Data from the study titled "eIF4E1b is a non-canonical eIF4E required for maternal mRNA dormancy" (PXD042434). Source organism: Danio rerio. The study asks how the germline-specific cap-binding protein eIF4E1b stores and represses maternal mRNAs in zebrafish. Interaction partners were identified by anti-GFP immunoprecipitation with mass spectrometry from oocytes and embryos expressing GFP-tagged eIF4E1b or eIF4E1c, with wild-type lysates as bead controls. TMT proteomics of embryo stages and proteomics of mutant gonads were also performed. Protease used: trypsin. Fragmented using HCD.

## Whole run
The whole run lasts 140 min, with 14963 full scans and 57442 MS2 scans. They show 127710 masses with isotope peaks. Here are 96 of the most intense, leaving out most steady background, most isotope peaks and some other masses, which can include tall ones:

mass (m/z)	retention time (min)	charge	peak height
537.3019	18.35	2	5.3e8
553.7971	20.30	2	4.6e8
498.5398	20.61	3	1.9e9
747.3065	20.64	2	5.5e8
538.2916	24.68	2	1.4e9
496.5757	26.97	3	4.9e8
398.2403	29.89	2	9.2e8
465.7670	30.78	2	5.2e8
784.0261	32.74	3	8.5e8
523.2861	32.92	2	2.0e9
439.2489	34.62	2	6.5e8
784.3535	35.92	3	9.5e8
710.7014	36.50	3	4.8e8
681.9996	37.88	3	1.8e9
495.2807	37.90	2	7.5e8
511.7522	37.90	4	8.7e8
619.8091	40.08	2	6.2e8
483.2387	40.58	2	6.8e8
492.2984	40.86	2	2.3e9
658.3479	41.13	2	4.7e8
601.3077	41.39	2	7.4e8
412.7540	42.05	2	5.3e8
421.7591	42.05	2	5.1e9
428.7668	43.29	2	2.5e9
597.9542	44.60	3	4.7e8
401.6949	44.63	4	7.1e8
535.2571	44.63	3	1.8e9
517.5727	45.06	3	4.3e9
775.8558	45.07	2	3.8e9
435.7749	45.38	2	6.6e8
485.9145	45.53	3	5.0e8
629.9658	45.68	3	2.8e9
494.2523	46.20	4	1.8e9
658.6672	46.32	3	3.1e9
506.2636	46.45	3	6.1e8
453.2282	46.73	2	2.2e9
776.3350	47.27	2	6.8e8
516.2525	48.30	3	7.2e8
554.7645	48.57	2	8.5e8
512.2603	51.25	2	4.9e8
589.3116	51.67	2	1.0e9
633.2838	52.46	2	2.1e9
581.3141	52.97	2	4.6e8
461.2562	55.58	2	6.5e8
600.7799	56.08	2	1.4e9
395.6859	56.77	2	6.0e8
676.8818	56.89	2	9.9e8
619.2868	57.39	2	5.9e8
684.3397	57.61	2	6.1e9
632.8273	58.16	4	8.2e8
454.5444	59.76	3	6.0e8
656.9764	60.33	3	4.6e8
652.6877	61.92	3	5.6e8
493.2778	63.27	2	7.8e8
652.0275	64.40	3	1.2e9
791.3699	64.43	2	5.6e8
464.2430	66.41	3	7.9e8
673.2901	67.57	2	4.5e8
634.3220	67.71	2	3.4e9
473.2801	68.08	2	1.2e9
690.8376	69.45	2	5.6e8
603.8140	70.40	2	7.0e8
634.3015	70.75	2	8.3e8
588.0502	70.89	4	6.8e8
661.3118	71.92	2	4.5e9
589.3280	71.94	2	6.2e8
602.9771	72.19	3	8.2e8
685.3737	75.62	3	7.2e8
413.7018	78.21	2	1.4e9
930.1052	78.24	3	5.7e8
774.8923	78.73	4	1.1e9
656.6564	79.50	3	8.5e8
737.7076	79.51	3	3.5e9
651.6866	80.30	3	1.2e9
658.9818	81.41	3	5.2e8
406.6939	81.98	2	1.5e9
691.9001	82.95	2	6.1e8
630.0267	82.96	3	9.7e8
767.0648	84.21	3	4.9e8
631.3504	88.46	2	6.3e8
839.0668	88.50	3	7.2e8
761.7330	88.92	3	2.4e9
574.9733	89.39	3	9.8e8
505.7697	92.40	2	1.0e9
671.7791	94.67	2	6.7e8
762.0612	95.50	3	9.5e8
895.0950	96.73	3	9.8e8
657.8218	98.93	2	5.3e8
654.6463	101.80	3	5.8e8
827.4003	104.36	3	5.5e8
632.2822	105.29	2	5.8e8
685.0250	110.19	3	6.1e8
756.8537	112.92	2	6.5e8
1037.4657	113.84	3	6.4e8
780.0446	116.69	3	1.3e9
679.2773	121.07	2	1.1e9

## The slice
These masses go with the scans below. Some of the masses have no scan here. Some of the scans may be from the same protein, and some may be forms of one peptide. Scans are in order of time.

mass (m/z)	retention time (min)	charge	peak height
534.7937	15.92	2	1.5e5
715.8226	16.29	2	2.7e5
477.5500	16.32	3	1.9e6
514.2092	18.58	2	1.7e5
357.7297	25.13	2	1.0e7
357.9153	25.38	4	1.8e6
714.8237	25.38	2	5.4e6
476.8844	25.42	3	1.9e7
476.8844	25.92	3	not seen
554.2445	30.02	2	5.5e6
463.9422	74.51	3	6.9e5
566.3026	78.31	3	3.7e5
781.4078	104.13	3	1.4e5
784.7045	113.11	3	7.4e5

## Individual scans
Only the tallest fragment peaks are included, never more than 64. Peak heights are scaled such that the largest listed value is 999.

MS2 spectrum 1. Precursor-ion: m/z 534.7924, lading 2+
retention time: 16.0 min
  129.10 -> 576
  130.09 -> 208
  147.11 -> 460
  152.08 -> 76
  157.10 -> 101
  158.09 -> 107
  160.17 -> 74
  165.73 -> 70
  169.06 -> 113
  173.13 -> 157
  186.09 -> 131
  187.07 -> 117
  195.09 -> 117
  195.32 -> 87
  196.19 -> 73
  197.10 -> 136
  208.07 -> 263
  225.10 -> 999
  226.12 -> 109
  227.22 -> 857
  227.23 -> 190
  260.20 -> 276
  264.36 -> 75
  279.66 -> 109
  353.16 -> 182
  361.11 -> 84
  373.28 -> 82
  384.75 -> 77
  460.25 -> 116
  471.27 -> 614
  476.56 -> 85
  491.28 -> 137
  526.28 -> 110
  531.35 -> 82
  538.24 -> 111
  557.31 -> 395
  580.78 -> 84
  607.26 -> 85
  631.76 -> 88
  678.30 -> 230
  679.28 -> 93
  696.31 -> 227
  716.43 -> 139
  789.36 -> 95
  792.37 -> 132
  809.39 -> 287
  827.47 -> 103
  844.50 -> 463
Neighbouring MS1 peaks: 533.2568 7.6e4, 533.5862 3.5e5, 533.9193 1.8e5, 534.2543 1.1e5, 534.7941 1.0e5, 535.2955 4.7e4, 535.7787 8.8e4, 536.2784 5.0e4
Potential peptides:
1. SHQNASAIIK [high, 99%]
From: InaD-like protein isoform X1 (patj, A0AC58IDU7)
Fragment matches: 129.10 [y1-H2O], 130.09 [y1-NH3], 147.11 [y1], 158.09 [NA-CO internal], 186.09 [NA internal], 197.10 [a2], 225.10 [b2], 260.20 [y2], 353.16 [b3], 373.28 [y3], 491.28 [y9²⁺], 526.28 [prec-NH3²⁺], 531.35 [y5], 538.24 [b5], 607.26 [b6-H2O], 678.30 [b7-H2O], 679.28 [b7-NH3], 696.31 [b7], 716.43 [y7], 792.37 [b8-NH3], 809.39 [b8], 827.47 [y8-NH3], 844.50 [y8]

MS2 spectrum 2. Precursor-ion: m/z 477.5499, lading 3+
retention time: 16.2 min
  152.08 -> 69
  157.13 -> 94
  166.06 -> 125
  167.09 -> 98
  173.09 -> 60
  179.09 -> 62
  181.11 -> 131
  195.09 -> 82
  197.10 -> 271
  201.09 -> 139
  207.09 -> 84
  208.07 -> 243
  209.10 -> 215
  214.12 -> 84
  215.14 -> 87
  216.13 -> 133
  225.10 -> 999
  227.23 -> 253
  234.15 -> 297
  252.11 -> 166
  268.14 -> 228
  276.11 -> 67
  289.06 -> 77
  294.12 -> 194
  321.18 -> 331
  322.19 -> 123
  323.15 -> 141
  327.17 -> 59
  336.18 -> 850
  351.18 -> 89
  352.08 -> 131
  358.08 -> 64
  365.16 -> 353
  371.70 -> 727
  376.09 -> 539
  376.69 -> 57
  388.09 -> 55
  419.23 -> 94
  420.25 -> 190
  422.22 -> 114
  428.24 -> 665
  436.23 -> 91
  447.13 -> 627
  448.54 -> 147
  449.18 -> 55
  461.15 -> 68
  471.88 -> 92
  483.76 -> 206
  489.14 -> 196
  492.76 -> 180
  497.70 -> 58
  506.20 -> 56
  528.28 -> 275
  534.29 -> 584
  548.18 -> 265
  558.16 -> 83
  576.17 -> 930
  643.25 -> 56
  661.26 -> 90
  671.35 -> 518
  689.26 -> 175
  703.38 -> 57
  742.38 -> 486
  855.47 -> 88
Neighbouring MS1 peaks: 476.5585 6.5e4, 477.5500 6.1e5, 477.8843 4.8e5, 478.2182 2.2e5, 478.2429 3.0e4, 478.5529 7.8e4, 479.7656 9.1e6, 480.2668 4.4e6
Potential peptides:
1. SHC[+47.9847]AEIAHNVSSK [low, 40%]
From: 60S ribosomal protein L32 (rpl32, Q24JV1), if the peptide is right
Fragment matches: 173.09 [AE-CO internal], 181.11 [AH-CO internal], 197.10 [a2], 201.09 [AE internal], 207.09 [b2-H2O], 209.10 [AH internal], 214.12 [NV internal], 216.13 [y2-H2O], 225.10 [b2], 234.15 [y2], 252.11 [HN internal], 289.06 [HC[+47.9847] internal], 321.18 [y3], 322.19 [IAH internal], 323.15 [AHN internal], 327.17 [y6-H2O²⁺], 336.18 [y6²⁺], 351.18 [HNV internal], 352.08 [C[+47.9847]AE internal], 358.08 [b3-H2O], 371.70 [y7²⁺], 376.09 [b3], 419.23 [y8-H2O²⁺], 420.25 [y4], 422.22 [AHNV internal], 428.24 [y8²⁺], 436.23 [IAHN internal], 447.13 [b4], 448.54 [y12³⁺], 449.18 [b8²⁺], 483.76 [y9-H2O²⁺], 489.14 [HC[+47.9847]AE internal], 492.76 [y9²⁺], 506.20 [b9²⁺], 528.28 [y10²⁺], 534.29 [y5], 548.18 [a5], 558.16 [b5-H2O], 576.17 [b5], 661.26 [a6], 671.35 [y6], 689.26 [b6], 742.38 [y7], 855.47 [y8]

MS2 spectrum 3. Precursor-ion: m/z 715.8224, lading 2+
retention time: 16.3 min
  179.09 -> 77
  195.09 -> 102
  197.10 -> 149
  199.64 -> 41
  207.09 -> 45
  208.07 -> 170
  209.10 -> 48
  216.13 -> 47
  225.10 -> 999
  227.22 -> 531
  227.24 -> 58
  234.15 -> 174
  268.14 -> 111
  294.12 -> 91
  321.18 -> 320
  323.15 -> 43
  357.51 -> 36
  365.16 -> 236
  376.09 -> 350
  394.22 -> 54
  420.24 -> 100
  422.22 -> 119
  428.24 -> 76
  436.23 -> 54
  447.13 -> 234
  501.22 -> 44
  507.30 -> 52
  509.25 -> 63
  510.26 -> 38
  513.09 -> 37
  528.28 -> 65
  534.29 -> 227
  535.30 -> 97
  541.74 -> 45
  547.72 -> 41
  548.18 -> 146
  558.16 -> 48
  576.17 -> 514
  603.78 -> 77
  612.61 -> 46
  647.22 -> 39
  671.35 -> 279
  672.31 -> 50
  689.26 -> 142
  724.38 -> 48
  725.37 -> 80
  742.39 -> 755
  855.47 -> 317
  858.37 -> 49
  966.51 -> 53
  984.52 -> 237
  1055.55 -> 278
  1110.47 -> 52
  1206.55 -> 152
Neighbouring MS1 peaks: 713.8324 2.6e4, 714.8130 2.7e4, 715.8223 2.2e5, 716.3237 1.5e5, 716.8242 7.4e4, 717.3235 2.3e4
Potential peptides:
1. SHC[+47.9847]AEIAHNVSSK [low, 40%]
From: 60S ribosomal protein L32 (rpl32, Q24JV1), if the peptide is right
Fragment matches: 197.10 [a2], 207.09 [b2-H2O], 209.10 [AH internal], 216.13 [y2-H2O], 225.10 [b2], 234.15 [y2], 321.18 [y3], 323.15 [AHN internal], 376.09 [b3], 420.24 [y4], 422.22 [AHNV internal], 428.24 [y8²⁺], 436.23 [IAHN internal], 447.13 [b4], 528.28 [y10²⁺], 534.29 [y5], 548.18 [a5], 558.16 [b5-H2O], 576.17 [b5], 603.78 [y11²⁺], 671.35 [y6], 672.31 [y12²⁺], 689.26 [b6], 724.38 [y7-H2O], 725.37 [y7-NH3], 742.39 [y7], 855.47 [y8], 966.51 [y9-H2O], 984.52 [y9], 1055.55 [y10], 1110.47 [b10], 1206.55 [y11]

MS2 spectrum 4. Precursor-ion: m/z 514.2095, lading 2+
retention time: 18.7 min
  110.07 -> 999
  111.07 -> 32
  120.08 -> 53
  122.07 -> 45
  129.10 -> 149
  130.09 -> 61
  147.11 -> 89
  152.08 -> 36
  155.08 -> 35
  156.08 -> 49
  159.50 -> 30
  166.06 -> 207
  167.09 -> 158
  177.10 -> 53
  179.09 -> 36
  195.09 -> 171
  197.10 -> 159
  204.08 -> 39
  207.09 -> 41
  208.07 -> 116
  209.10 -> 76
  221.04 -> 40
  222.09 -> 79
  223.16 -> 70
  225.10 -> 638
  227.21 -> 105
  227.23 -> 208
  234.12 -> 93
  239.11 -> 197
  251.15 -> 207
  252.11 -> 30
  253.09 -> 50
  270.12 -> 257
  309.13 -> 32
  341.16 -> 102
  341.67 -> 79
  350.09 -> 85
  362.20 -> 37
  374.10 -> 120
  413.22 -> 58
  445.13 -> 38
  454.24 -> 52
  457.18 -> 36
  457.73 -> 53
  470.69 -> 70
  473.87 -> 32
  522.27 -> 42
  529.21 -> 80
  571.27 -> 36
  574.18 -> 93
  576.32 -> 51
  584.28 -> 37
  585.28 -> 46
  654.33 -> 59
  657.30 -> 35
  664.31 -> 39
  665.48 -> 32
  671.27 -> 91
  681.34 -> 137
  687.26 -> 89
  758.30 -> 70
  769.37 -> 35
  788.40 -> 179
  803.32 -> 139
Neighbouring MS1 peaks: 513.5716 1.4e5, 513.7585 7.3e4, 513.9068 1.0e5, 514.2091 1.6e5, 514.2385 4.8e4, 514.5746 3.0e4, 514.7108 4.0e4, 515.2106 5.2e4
Potential peptides:
1. SHC[+45.9877]AEIAHN [fairly high, 90%]
From: 60S ribosomal protein L32 (rpl32, Q24JV1)
Fragment matches: 110.07 [Imm-H], 197.10 [a2], 207.09 [b2-H2O], 209.10 [AH internal], 221.04 [C[+45.9877]A internal], 225.10 [b2], 252.11 [y2-H2O], 253.09 [y2-NH3], 270.12 [y2], 341.16 [y3], 350.09 [C[+45.9877]AE internal], 374.10 [b3], 445.13 [b4], 454.24 [y4], 470.69 [y8²⁺], 574.18 [b5], 654.33 [y6], 687.26 [b6], 758.30 [b7], 803.32 [y7]

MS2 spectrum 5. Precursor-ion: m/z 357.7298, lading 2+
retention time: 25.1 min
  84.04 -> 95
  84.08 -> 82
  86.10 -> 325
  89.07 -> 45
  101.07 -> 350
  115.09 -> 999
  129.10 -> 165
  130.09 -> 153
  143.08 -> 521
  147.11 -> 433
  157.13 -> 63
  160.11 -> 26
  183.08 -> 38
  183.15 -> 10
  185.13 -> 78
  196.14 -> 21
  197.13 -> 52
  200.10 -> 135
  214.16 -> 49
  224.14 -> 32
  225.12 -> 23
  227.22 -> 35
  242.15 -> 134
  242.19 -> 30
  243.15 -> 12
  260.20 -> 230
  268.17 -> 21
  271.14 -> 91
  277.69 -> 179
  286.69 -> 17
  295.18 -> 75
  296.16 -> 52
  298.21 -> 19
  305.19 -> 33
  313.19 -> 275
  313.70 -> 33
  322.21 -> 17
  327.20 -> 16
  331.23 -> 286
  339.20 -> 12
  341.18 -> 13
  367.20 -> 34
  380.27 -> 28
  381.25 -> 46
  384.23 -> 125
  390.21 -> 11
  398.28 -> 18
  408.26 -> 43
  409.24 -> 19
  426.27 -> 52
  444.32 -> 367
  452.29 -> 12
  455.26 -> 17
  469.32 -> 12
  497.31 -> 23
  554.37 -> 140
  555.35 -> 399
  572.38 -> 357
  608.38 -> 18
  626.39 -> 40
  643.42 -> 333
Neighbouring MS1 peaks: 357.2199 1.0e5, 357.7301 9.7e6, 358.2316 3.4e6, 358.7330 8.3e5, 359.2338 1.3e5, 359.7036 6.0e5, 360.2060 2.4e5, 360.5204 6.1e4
Potential peptides:
1. AAQLAIK [high, 98%]
From: 60S ribosomal protein L32 (rpl32, Q24JV1)
Fragment matches: 84.04 [Imm-Q-NH3], 84.08 [Imm-K-NH3], 86.10 [Imm-L/I], 101.07 [Imm-Q], 115.09 [a2], 129.10 [y1-H2O], 130.09 [y1-NH3], 143.08 [b2], 147.11 [y1], 157.13 [LA-CO internal], 185.13 [LA internal], 200.10 [AQ internal], 214.16 [QL-CO internal], 242.15 [QL internal], 242.19 [y2-H2O], 243.15 [a3], 260.20 [y2], 271.14 [b3], 286.69 [y5²⁺], 298.21 [LAI internal], 313.19 [AQL internal], 313.70 [y6-NH3²⁺], 322.21 [y6²⁺], 331.23 [y3], 367.20 [b4-NH3], 384.23 [b4], 426.27 [QLAI internal], 444.32 [y4], 455.26 [b5], 555.35 [y5-NH3], 572.38 [y5], 626.39 [y6-NH3], 643.42 [y6]

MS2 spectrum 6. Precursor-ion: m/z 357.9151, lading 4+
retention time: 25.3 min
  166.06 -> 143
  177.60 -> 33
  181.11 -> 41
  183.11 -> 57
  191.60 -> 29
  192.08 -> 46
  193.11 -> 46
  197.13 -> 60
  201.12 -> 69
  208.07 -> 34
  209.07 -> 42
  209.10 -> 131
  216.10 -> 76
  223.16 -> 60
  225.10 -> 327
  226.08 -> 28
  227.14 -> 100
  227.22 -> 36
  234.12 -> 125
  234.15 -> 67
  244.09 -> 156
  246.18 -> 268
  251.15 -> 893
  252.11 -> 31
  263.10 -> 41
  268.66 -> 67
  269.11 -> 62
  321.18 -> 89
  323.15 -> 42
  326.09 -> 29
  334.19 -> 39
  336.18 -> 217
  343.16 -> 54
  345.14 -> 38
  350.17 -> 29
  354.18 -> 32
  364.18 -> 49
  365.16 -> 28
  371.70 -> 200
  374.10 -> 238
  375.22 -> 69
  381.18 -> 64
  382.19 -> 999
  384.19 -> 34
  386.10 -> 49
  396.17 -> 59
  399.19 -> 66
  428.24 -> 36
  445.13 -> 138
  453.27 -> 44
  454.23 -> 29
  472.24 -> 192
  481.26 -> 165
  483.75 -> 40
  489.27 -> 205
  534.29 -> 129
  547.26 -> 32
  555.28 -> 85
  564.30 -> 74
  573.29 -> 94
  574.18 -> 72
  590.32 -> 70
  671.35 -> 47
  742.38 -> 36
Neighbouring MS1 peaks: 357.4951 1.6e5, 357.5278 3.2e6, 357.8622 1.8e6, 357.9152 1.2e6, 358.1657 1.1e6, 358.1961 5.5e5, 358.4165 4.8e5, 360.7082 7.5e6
Relative to scan 4, the neutral mass is about 401.23 Da heavier. Shared peaks include scan 4's b2, b3, b4 and b5. Moved by the same mass: scan 4's y2 to 671.35 (y6 here), y3 to 742.38 (y7 here).
Potential peptides:
1. SHC[+45.9877]AEIAHNVSSK [fairly high, 90%]
From: 60S ribosomal protein L32 (rpl32, Q24JV1)
Fragment matches: 225.10 [b2], 234.15 [y2], 321.18 [y3], 323.15 [AHN internal], 336.18 [y6²⁺], 371.70 [y7²⁺], 374.10 [b3], 428.24 [y8²⁺], 445.13 [b4], 483.75 [y9-H2O²⁺], 534.29 [y5], 574.18 [b5], 671.35 [y6], 742.38 [y7]
Further peaks fit a co-eluting peptide: LHMVTNEVK, 3+, precursor 357.53. Ions: 246.18 [y2], 251.15 [b2], 375.22 [y3], 382.19 [b3], 481.26 [b4], 489.27 [y4], 590.32 [y5]

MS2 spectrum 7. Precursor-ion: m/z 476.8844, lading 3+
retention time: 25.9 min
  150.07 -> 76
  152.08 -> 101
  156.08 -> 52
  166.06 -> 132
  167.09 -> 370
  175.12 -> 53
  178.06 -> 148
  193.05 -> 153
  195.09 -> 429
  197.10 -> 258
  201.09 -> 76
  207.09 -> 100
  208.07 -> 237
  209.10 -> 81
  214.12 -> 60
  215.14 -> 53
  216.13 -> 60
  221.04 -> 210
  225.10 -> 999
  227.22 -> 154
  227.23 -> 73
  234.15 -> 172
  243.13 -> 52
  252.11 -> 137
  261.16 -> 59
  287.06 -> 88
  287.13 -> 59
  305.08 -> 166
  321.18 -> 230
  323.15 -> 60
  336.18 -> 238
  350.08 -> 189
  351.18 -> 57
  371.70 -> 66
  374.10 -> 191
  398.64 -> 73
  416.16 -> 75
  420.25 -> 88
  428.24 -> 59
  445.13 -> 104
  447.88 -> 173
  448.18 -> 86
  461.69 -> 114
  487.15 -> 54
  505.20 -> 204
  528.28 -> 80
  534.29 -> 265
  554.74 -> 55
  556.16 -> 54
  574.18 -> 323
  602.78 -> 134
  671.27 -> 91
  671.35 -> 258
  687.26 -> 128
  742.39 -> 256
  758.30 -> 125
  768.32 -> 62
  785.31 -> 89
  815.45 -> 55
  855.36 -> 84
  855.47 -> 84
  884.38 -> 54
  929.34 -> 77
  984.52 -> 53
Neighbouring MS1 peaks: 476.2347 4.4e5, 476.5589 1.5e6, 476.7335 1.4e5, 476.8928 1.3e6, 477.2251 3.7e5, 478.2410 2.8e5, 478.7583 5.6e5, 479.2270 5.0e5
The same neutral mass as scan 6, in a different charge state. Recurring here: scan 6's y2, y3, y5, y6, y6²⁺, y7, y7²⁺ and y8²⁺.
Potential peptides:
1. SHC[+45.9877]AEIAHNVSSK [fairly high, 90%]
From: 60S ribosomal protein L32 (rpl32, Q24JV1)
Fragment matches: 193.05 [C[+45.9877]A-CO internal], 197.10 [a2], 201.09 [AE internal], 207.09 [b2-H2O], 209.10 [AH internal], 214.12 [NV internal], 215.14 [EI-CO internal], 216.13 [y2-H2O], 221.04 [C[+45.9877]A internal], 225.10 [b2], 234.15 [y2], 243.13 [EI internal], 252.11 [HN internal], 287.06 [HC[+45.9877] internal], 321.18 [y3], 323.15 [AHN internal], 336.18 [y6²⁺], 350.08 [C[+45.9877]AE internal], 351.18 [HNV internal], 371.70 [y7²⁺], 374.10 [b3], 420.25 [y4], 428.24 [y8²⁺], 445.13 [b4], 447.88 [y12³⁺], 448.18 [b8²⁺], 487.15 [HC[+45.9877]AE internal], 505.20 [b9²⁺], 528.28 [y10²⁺], 534.29 [y5], 554.74 [b10²⁺], 556.16 [b5-H2O], 574.18 [b5], 602.78 [y11²⁺], 671.35 [y6], 687.26 [b6], 742.39 [y7], 758.30 [b7], 855.47 [y8], 984.52 [y9]

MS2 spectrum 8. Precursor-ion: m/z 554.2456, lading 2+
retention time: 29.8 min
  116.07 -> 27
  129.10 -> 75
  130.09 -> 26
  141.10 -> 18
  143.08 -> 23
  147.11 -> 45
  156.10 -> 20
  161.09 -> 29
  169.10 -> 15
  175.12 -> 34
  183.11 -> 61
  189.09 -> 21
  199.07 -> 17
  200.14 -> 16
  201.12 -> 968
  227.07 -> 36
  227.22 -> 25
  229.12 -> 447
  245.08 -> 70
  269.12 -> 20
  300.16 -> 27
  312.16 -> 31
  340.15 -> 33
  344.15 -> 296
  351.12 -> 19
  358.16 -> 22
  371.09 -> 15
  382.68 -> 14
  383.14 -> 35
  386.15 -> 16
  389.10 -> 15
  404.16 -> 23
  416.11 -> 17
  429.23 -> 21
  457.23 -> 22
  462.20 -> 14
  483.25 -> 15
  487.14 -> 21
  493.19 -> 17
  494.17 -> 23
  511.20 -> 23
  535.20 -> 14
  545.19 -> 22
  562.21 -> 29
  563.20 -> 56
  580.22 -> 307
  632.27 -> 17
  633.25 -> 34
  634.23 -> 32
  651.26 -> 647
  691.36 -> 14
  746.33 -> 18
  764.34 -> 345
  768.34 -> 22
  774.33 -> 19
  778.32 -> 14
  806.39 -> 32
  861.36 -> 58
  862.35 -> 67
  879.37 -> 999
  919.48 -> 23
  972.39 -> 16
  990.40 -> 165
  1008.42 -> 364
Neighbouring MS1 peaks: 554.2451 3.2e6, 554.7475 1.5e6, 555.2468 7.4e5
Potential peptides: unknown

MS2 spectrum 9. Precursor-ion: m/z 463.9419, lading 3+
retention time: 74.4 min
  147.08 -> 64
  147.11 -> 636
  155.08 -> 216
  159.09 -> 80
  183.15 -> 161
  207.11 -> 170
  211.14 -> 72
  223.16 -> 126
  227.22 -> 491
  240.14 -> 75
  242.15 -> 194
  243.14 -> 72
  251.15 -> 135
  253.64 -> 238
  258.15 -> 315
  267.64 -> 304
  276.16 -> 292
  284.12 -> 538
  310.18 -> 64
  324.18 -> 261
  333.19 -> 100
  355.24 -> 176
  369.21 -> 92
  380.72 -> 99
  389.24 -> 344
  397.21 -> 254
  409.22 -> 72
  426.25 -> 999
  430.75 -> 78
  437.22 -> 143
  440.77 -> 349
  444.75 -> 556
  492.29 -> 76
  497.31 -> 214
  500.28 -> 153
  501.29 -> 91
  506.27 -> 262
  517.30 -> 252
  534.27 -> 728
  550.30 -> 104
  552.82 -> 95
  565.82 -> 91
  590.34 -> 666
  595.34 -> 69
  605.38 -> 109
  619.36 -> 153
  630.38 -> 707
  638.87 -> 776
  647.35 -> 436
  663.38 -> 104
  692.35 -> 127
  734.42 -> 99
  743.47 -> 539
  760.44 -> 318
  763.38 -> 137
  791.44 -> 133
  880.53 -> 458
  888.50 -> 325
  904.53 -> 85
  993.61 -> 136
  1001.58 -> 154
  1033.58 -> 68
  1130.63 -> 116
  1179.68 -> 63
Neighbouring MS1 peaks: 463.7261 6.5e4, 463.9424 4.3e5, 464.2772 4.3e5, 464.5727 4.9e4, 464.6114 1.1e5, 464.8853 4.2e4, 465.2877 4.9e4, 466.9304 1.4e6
Potential peptides:
1. LPGELHILQLEK [high, 99%]
From: a variant or close relative of InaD-like protein isoform X1 (patj, A0AC58IDU7)
Fragment matches: 147.11 [y1], 155.08 [PG internal], 183.15 [a2], 211.14 [b2], 223.16 [LH-CO internal], 242.15 [LQ internal], 243.14 [EL internal], 251.15 [LH internal], 258.15 [y2-H2O], 276.16 [y2], 284.12 [PGE internal], 324.18 [b6²⁺], 355.24 [ILQ internal], 369.21 [a4], 380.72 [b7²⁺], 389.24 [y3], 397.21 [b4], 426.25 [y11³⁺], 437.22 [GELH internal], 440.77 [y7²⁺], 492.29 [HILQ internal], 497.31 [y8²⁺], 500.28 [y4-NH3], 501.29 [b9²⁺], 517.30 [y4], 534.27 [PGELH internal], 552.82 [y9-H2O²⁺], 590.34 [y10²⁺], 619.36 [a6], 630.38 [y5], 638.87 [y11²⁺], 647.35 [b6], 743.47 [y6], 760.44 [b7], 880.53 [y7], 993.61 [y8], 1001.58 [b9], 1179.68 [y10]

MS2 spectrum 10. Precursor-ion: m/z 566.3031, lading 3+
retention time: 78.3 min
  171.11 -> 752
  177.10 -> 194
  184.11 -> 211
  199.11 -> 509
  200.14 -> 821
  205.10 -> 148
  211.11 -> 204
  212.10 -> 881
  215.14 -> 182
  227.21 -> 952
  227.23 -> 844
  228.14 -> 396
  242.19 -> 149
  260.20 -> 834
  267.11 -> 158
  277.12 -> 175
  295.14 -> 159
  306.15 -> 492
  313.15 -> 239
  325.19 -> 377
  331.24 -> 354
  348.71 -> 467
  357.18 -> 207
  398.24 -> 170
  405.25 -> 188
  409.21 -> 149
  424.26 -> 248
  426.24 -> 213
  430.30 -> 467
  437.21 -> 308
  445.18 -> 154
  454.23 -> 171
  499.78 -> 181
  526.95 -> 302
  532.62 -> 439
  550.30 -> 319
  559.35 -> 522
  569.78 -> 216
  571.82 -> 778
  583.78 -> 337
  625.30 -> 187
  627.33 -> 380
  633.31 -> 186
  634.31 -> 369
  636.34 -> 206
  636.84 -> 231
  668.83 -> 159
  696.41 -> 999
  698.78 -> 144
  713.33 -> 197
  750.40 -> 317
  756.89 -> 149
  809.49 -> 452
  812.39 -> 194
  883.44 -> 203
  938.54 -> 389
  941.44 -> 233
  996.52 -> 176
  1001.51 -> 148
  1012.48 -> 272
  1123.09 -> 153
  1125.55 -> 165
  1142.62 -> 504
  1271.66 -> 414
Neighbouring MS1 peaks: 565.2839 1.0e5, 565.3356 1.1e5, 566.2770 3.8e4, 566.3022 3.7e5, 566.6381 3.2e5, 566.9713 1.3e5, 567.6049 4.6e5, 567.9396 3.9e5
Potential peptides:
1. TPNLEGFEIHEVALK [high, 99%]
From: InaD-like protein isoform X1 (patj, A0AC58IDU7)
Fragment matches: 171.11 [a2], 177.10 [GF-CO internal], 184.11 [PN-CO internal], 199.11 [b2], 200.14 [NL-CO internal], 205.10 [GF internal], 212.10 [PN internal], 228.14 [NL internal], 242.19 [y2-H2O], 260.20 [y2], 267.11 [HE internal], 277.12 [FE internal], 295.14 [b3-H2O], 313.15 [b3], 325.19 [PNL internal], 331.24 [y3], 348.71 [y6²⁺], 357.18 [NLE internal], 398.24 [a4], 405.25 [y7²⁺], 409.21 [b4-NH3], 426.24 [b4], 430.30 [y4], 437.21 [HEVA internal], 454.23 [PNLE internal], 532.62 [y14³⁺], 559.35 [y5], 569.78 [b10²⁺], 571.82 [y10²⁺], 625.30 [b11-H2O²⁺], 627.33 [y11-H2O²⁺], 634.31 [b11²⁺], 636.34 [y11²⁺], 636.84 [y11²⁺ M+1], 696.41 [y6], 809.49 [y7], 938.54 [y8], 1001.51 [b9], 1142.62 [y10], 1271.66 [y11]

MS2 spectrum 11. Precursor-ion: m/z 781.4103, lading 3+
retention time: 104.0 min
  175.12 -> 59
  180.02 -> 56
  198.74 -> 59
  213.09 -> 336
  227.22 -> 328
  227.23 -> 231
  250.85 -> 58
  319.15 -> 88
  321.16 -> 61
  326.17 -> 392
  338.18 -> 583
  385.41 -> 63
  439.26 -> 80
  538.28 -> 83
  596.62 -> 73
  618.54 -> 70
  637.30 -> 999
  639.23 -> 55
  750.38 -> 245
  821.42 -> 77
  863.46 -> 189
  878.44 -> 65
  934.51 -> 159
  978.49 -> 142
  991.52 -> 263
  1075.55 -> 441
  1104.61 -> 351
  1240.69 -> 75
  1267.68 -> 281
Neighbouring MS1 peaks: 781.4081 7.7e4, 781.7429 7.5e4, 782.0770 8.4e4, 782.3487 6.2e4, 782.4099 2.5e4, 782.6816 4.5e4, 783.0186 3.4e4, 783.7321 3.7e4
Potential peptides:
1. LGTDPTHVIGLYPDLLPSDYR [high, 99%]
From: Vesicle fusion protein (vps39, B0EXK3)
Fragment matches: 175.12 [y1], 213.09 [DP internal], 319.15 [y5²⁺], 321.16 [y2-NH3], 326.17 [PDL internal], 338.18 [y2], 439.26 [PDLL internal], 538.28 [y9²⁺], 637.30 [y5], 750.38 [y6], 821.42 [b8], 863.46 [y7], 934.51 [b9], 978.49 [y8], 991.52 [b10], 1075.55 [y9], 1104.61 [b11], 1267.68 [b12]

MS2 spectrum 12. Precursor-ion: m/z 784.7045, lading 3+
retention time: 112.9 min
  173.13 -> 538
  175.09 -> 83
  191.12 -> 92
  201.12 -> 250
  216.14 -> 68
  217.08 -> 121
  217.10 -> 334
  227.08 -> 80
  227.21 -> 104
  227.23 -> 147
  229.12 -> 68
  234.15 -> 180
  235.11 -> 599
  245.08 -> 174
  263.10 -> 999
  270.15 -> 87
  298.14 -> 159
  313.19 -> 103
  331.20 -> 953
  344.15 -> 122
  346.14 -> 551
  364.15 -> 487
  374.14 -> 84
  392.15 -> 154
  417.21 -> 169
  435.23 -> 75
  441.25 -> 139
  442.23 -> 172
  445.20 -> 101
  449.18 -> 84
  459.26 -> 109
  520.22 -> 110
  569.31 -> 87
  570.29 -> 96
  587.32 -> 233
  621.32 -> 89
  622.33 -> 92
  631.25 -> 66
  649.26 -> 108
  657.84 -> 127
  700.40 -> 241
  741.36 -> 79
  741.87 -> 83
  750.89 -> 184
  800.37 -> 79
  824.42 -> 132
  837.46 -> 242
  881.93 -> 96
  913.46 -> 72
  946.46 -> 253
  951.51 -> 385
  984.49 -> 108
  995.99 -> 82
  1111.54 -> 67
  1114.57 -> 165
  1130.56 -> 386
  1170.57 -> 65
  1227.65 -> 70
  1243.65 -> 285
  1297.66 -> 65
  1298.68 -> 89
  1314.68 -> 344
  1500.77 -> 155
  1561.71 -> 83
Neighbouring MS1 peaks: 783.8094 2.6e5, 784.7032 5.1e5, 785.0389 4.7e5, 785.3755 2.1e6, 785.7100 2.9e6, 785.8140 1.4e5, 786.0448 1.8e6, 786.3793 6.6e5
Potential peptides: unidentified

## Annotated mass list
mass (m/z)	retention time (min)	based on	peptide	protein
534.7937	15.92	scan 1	SHQNASAIIK	patj
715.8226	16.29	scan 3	SHC[+47.9847]AEIAHNVSSK (only a guess)	rpl32, if the peptide is right
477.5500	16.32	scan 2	SHC[+47.9847]AEIAHNVSSK (only a guess)	rpl32, if the peptide is right
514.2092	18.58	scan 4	SHC[+45.9877]AEIAHN	rpl32
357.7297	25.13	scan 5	AAQLAIK	rpl32
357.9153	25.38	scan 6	SHC[+45.9877]AEIAHNVSSK	rpl32
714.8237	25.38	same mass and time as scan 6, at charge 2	SHC[+45.9877]AEIAHNVSSK	rpl32
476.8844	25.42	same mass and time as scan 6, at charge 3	SHC[+45.9877]AEIAHNVSSK	rpl32
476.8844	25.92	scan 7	SHC[+45.9877]AEIAHNVSSK	rpl32
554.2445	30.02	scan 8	no label	-
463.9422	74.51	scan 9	LPGELHILQLEK	a variant or close relative of patj
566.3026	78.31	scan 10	TPNLEGFEIHEVALK	patj
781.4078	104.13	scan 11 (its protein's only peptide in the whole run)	LGTDPTHVIGLYPDLLPSDYR	vps39 (rests on one peptide)
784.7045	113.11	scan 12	no label	-

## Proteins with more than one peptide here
- Scans 1, 9 and 10: 3 peptides of InaD-like protein isoform X1 (patj, A0AC58IDU7) or of its close relatives.
- Scans 4, 5, 6 and 7: 3 peptides of 60S ribosomal protein L32 (rpl32, Q24JV1). These scans cover residues 94-106 and 115-121 of its 135 residues. Scans 2 and 3 may belong here too.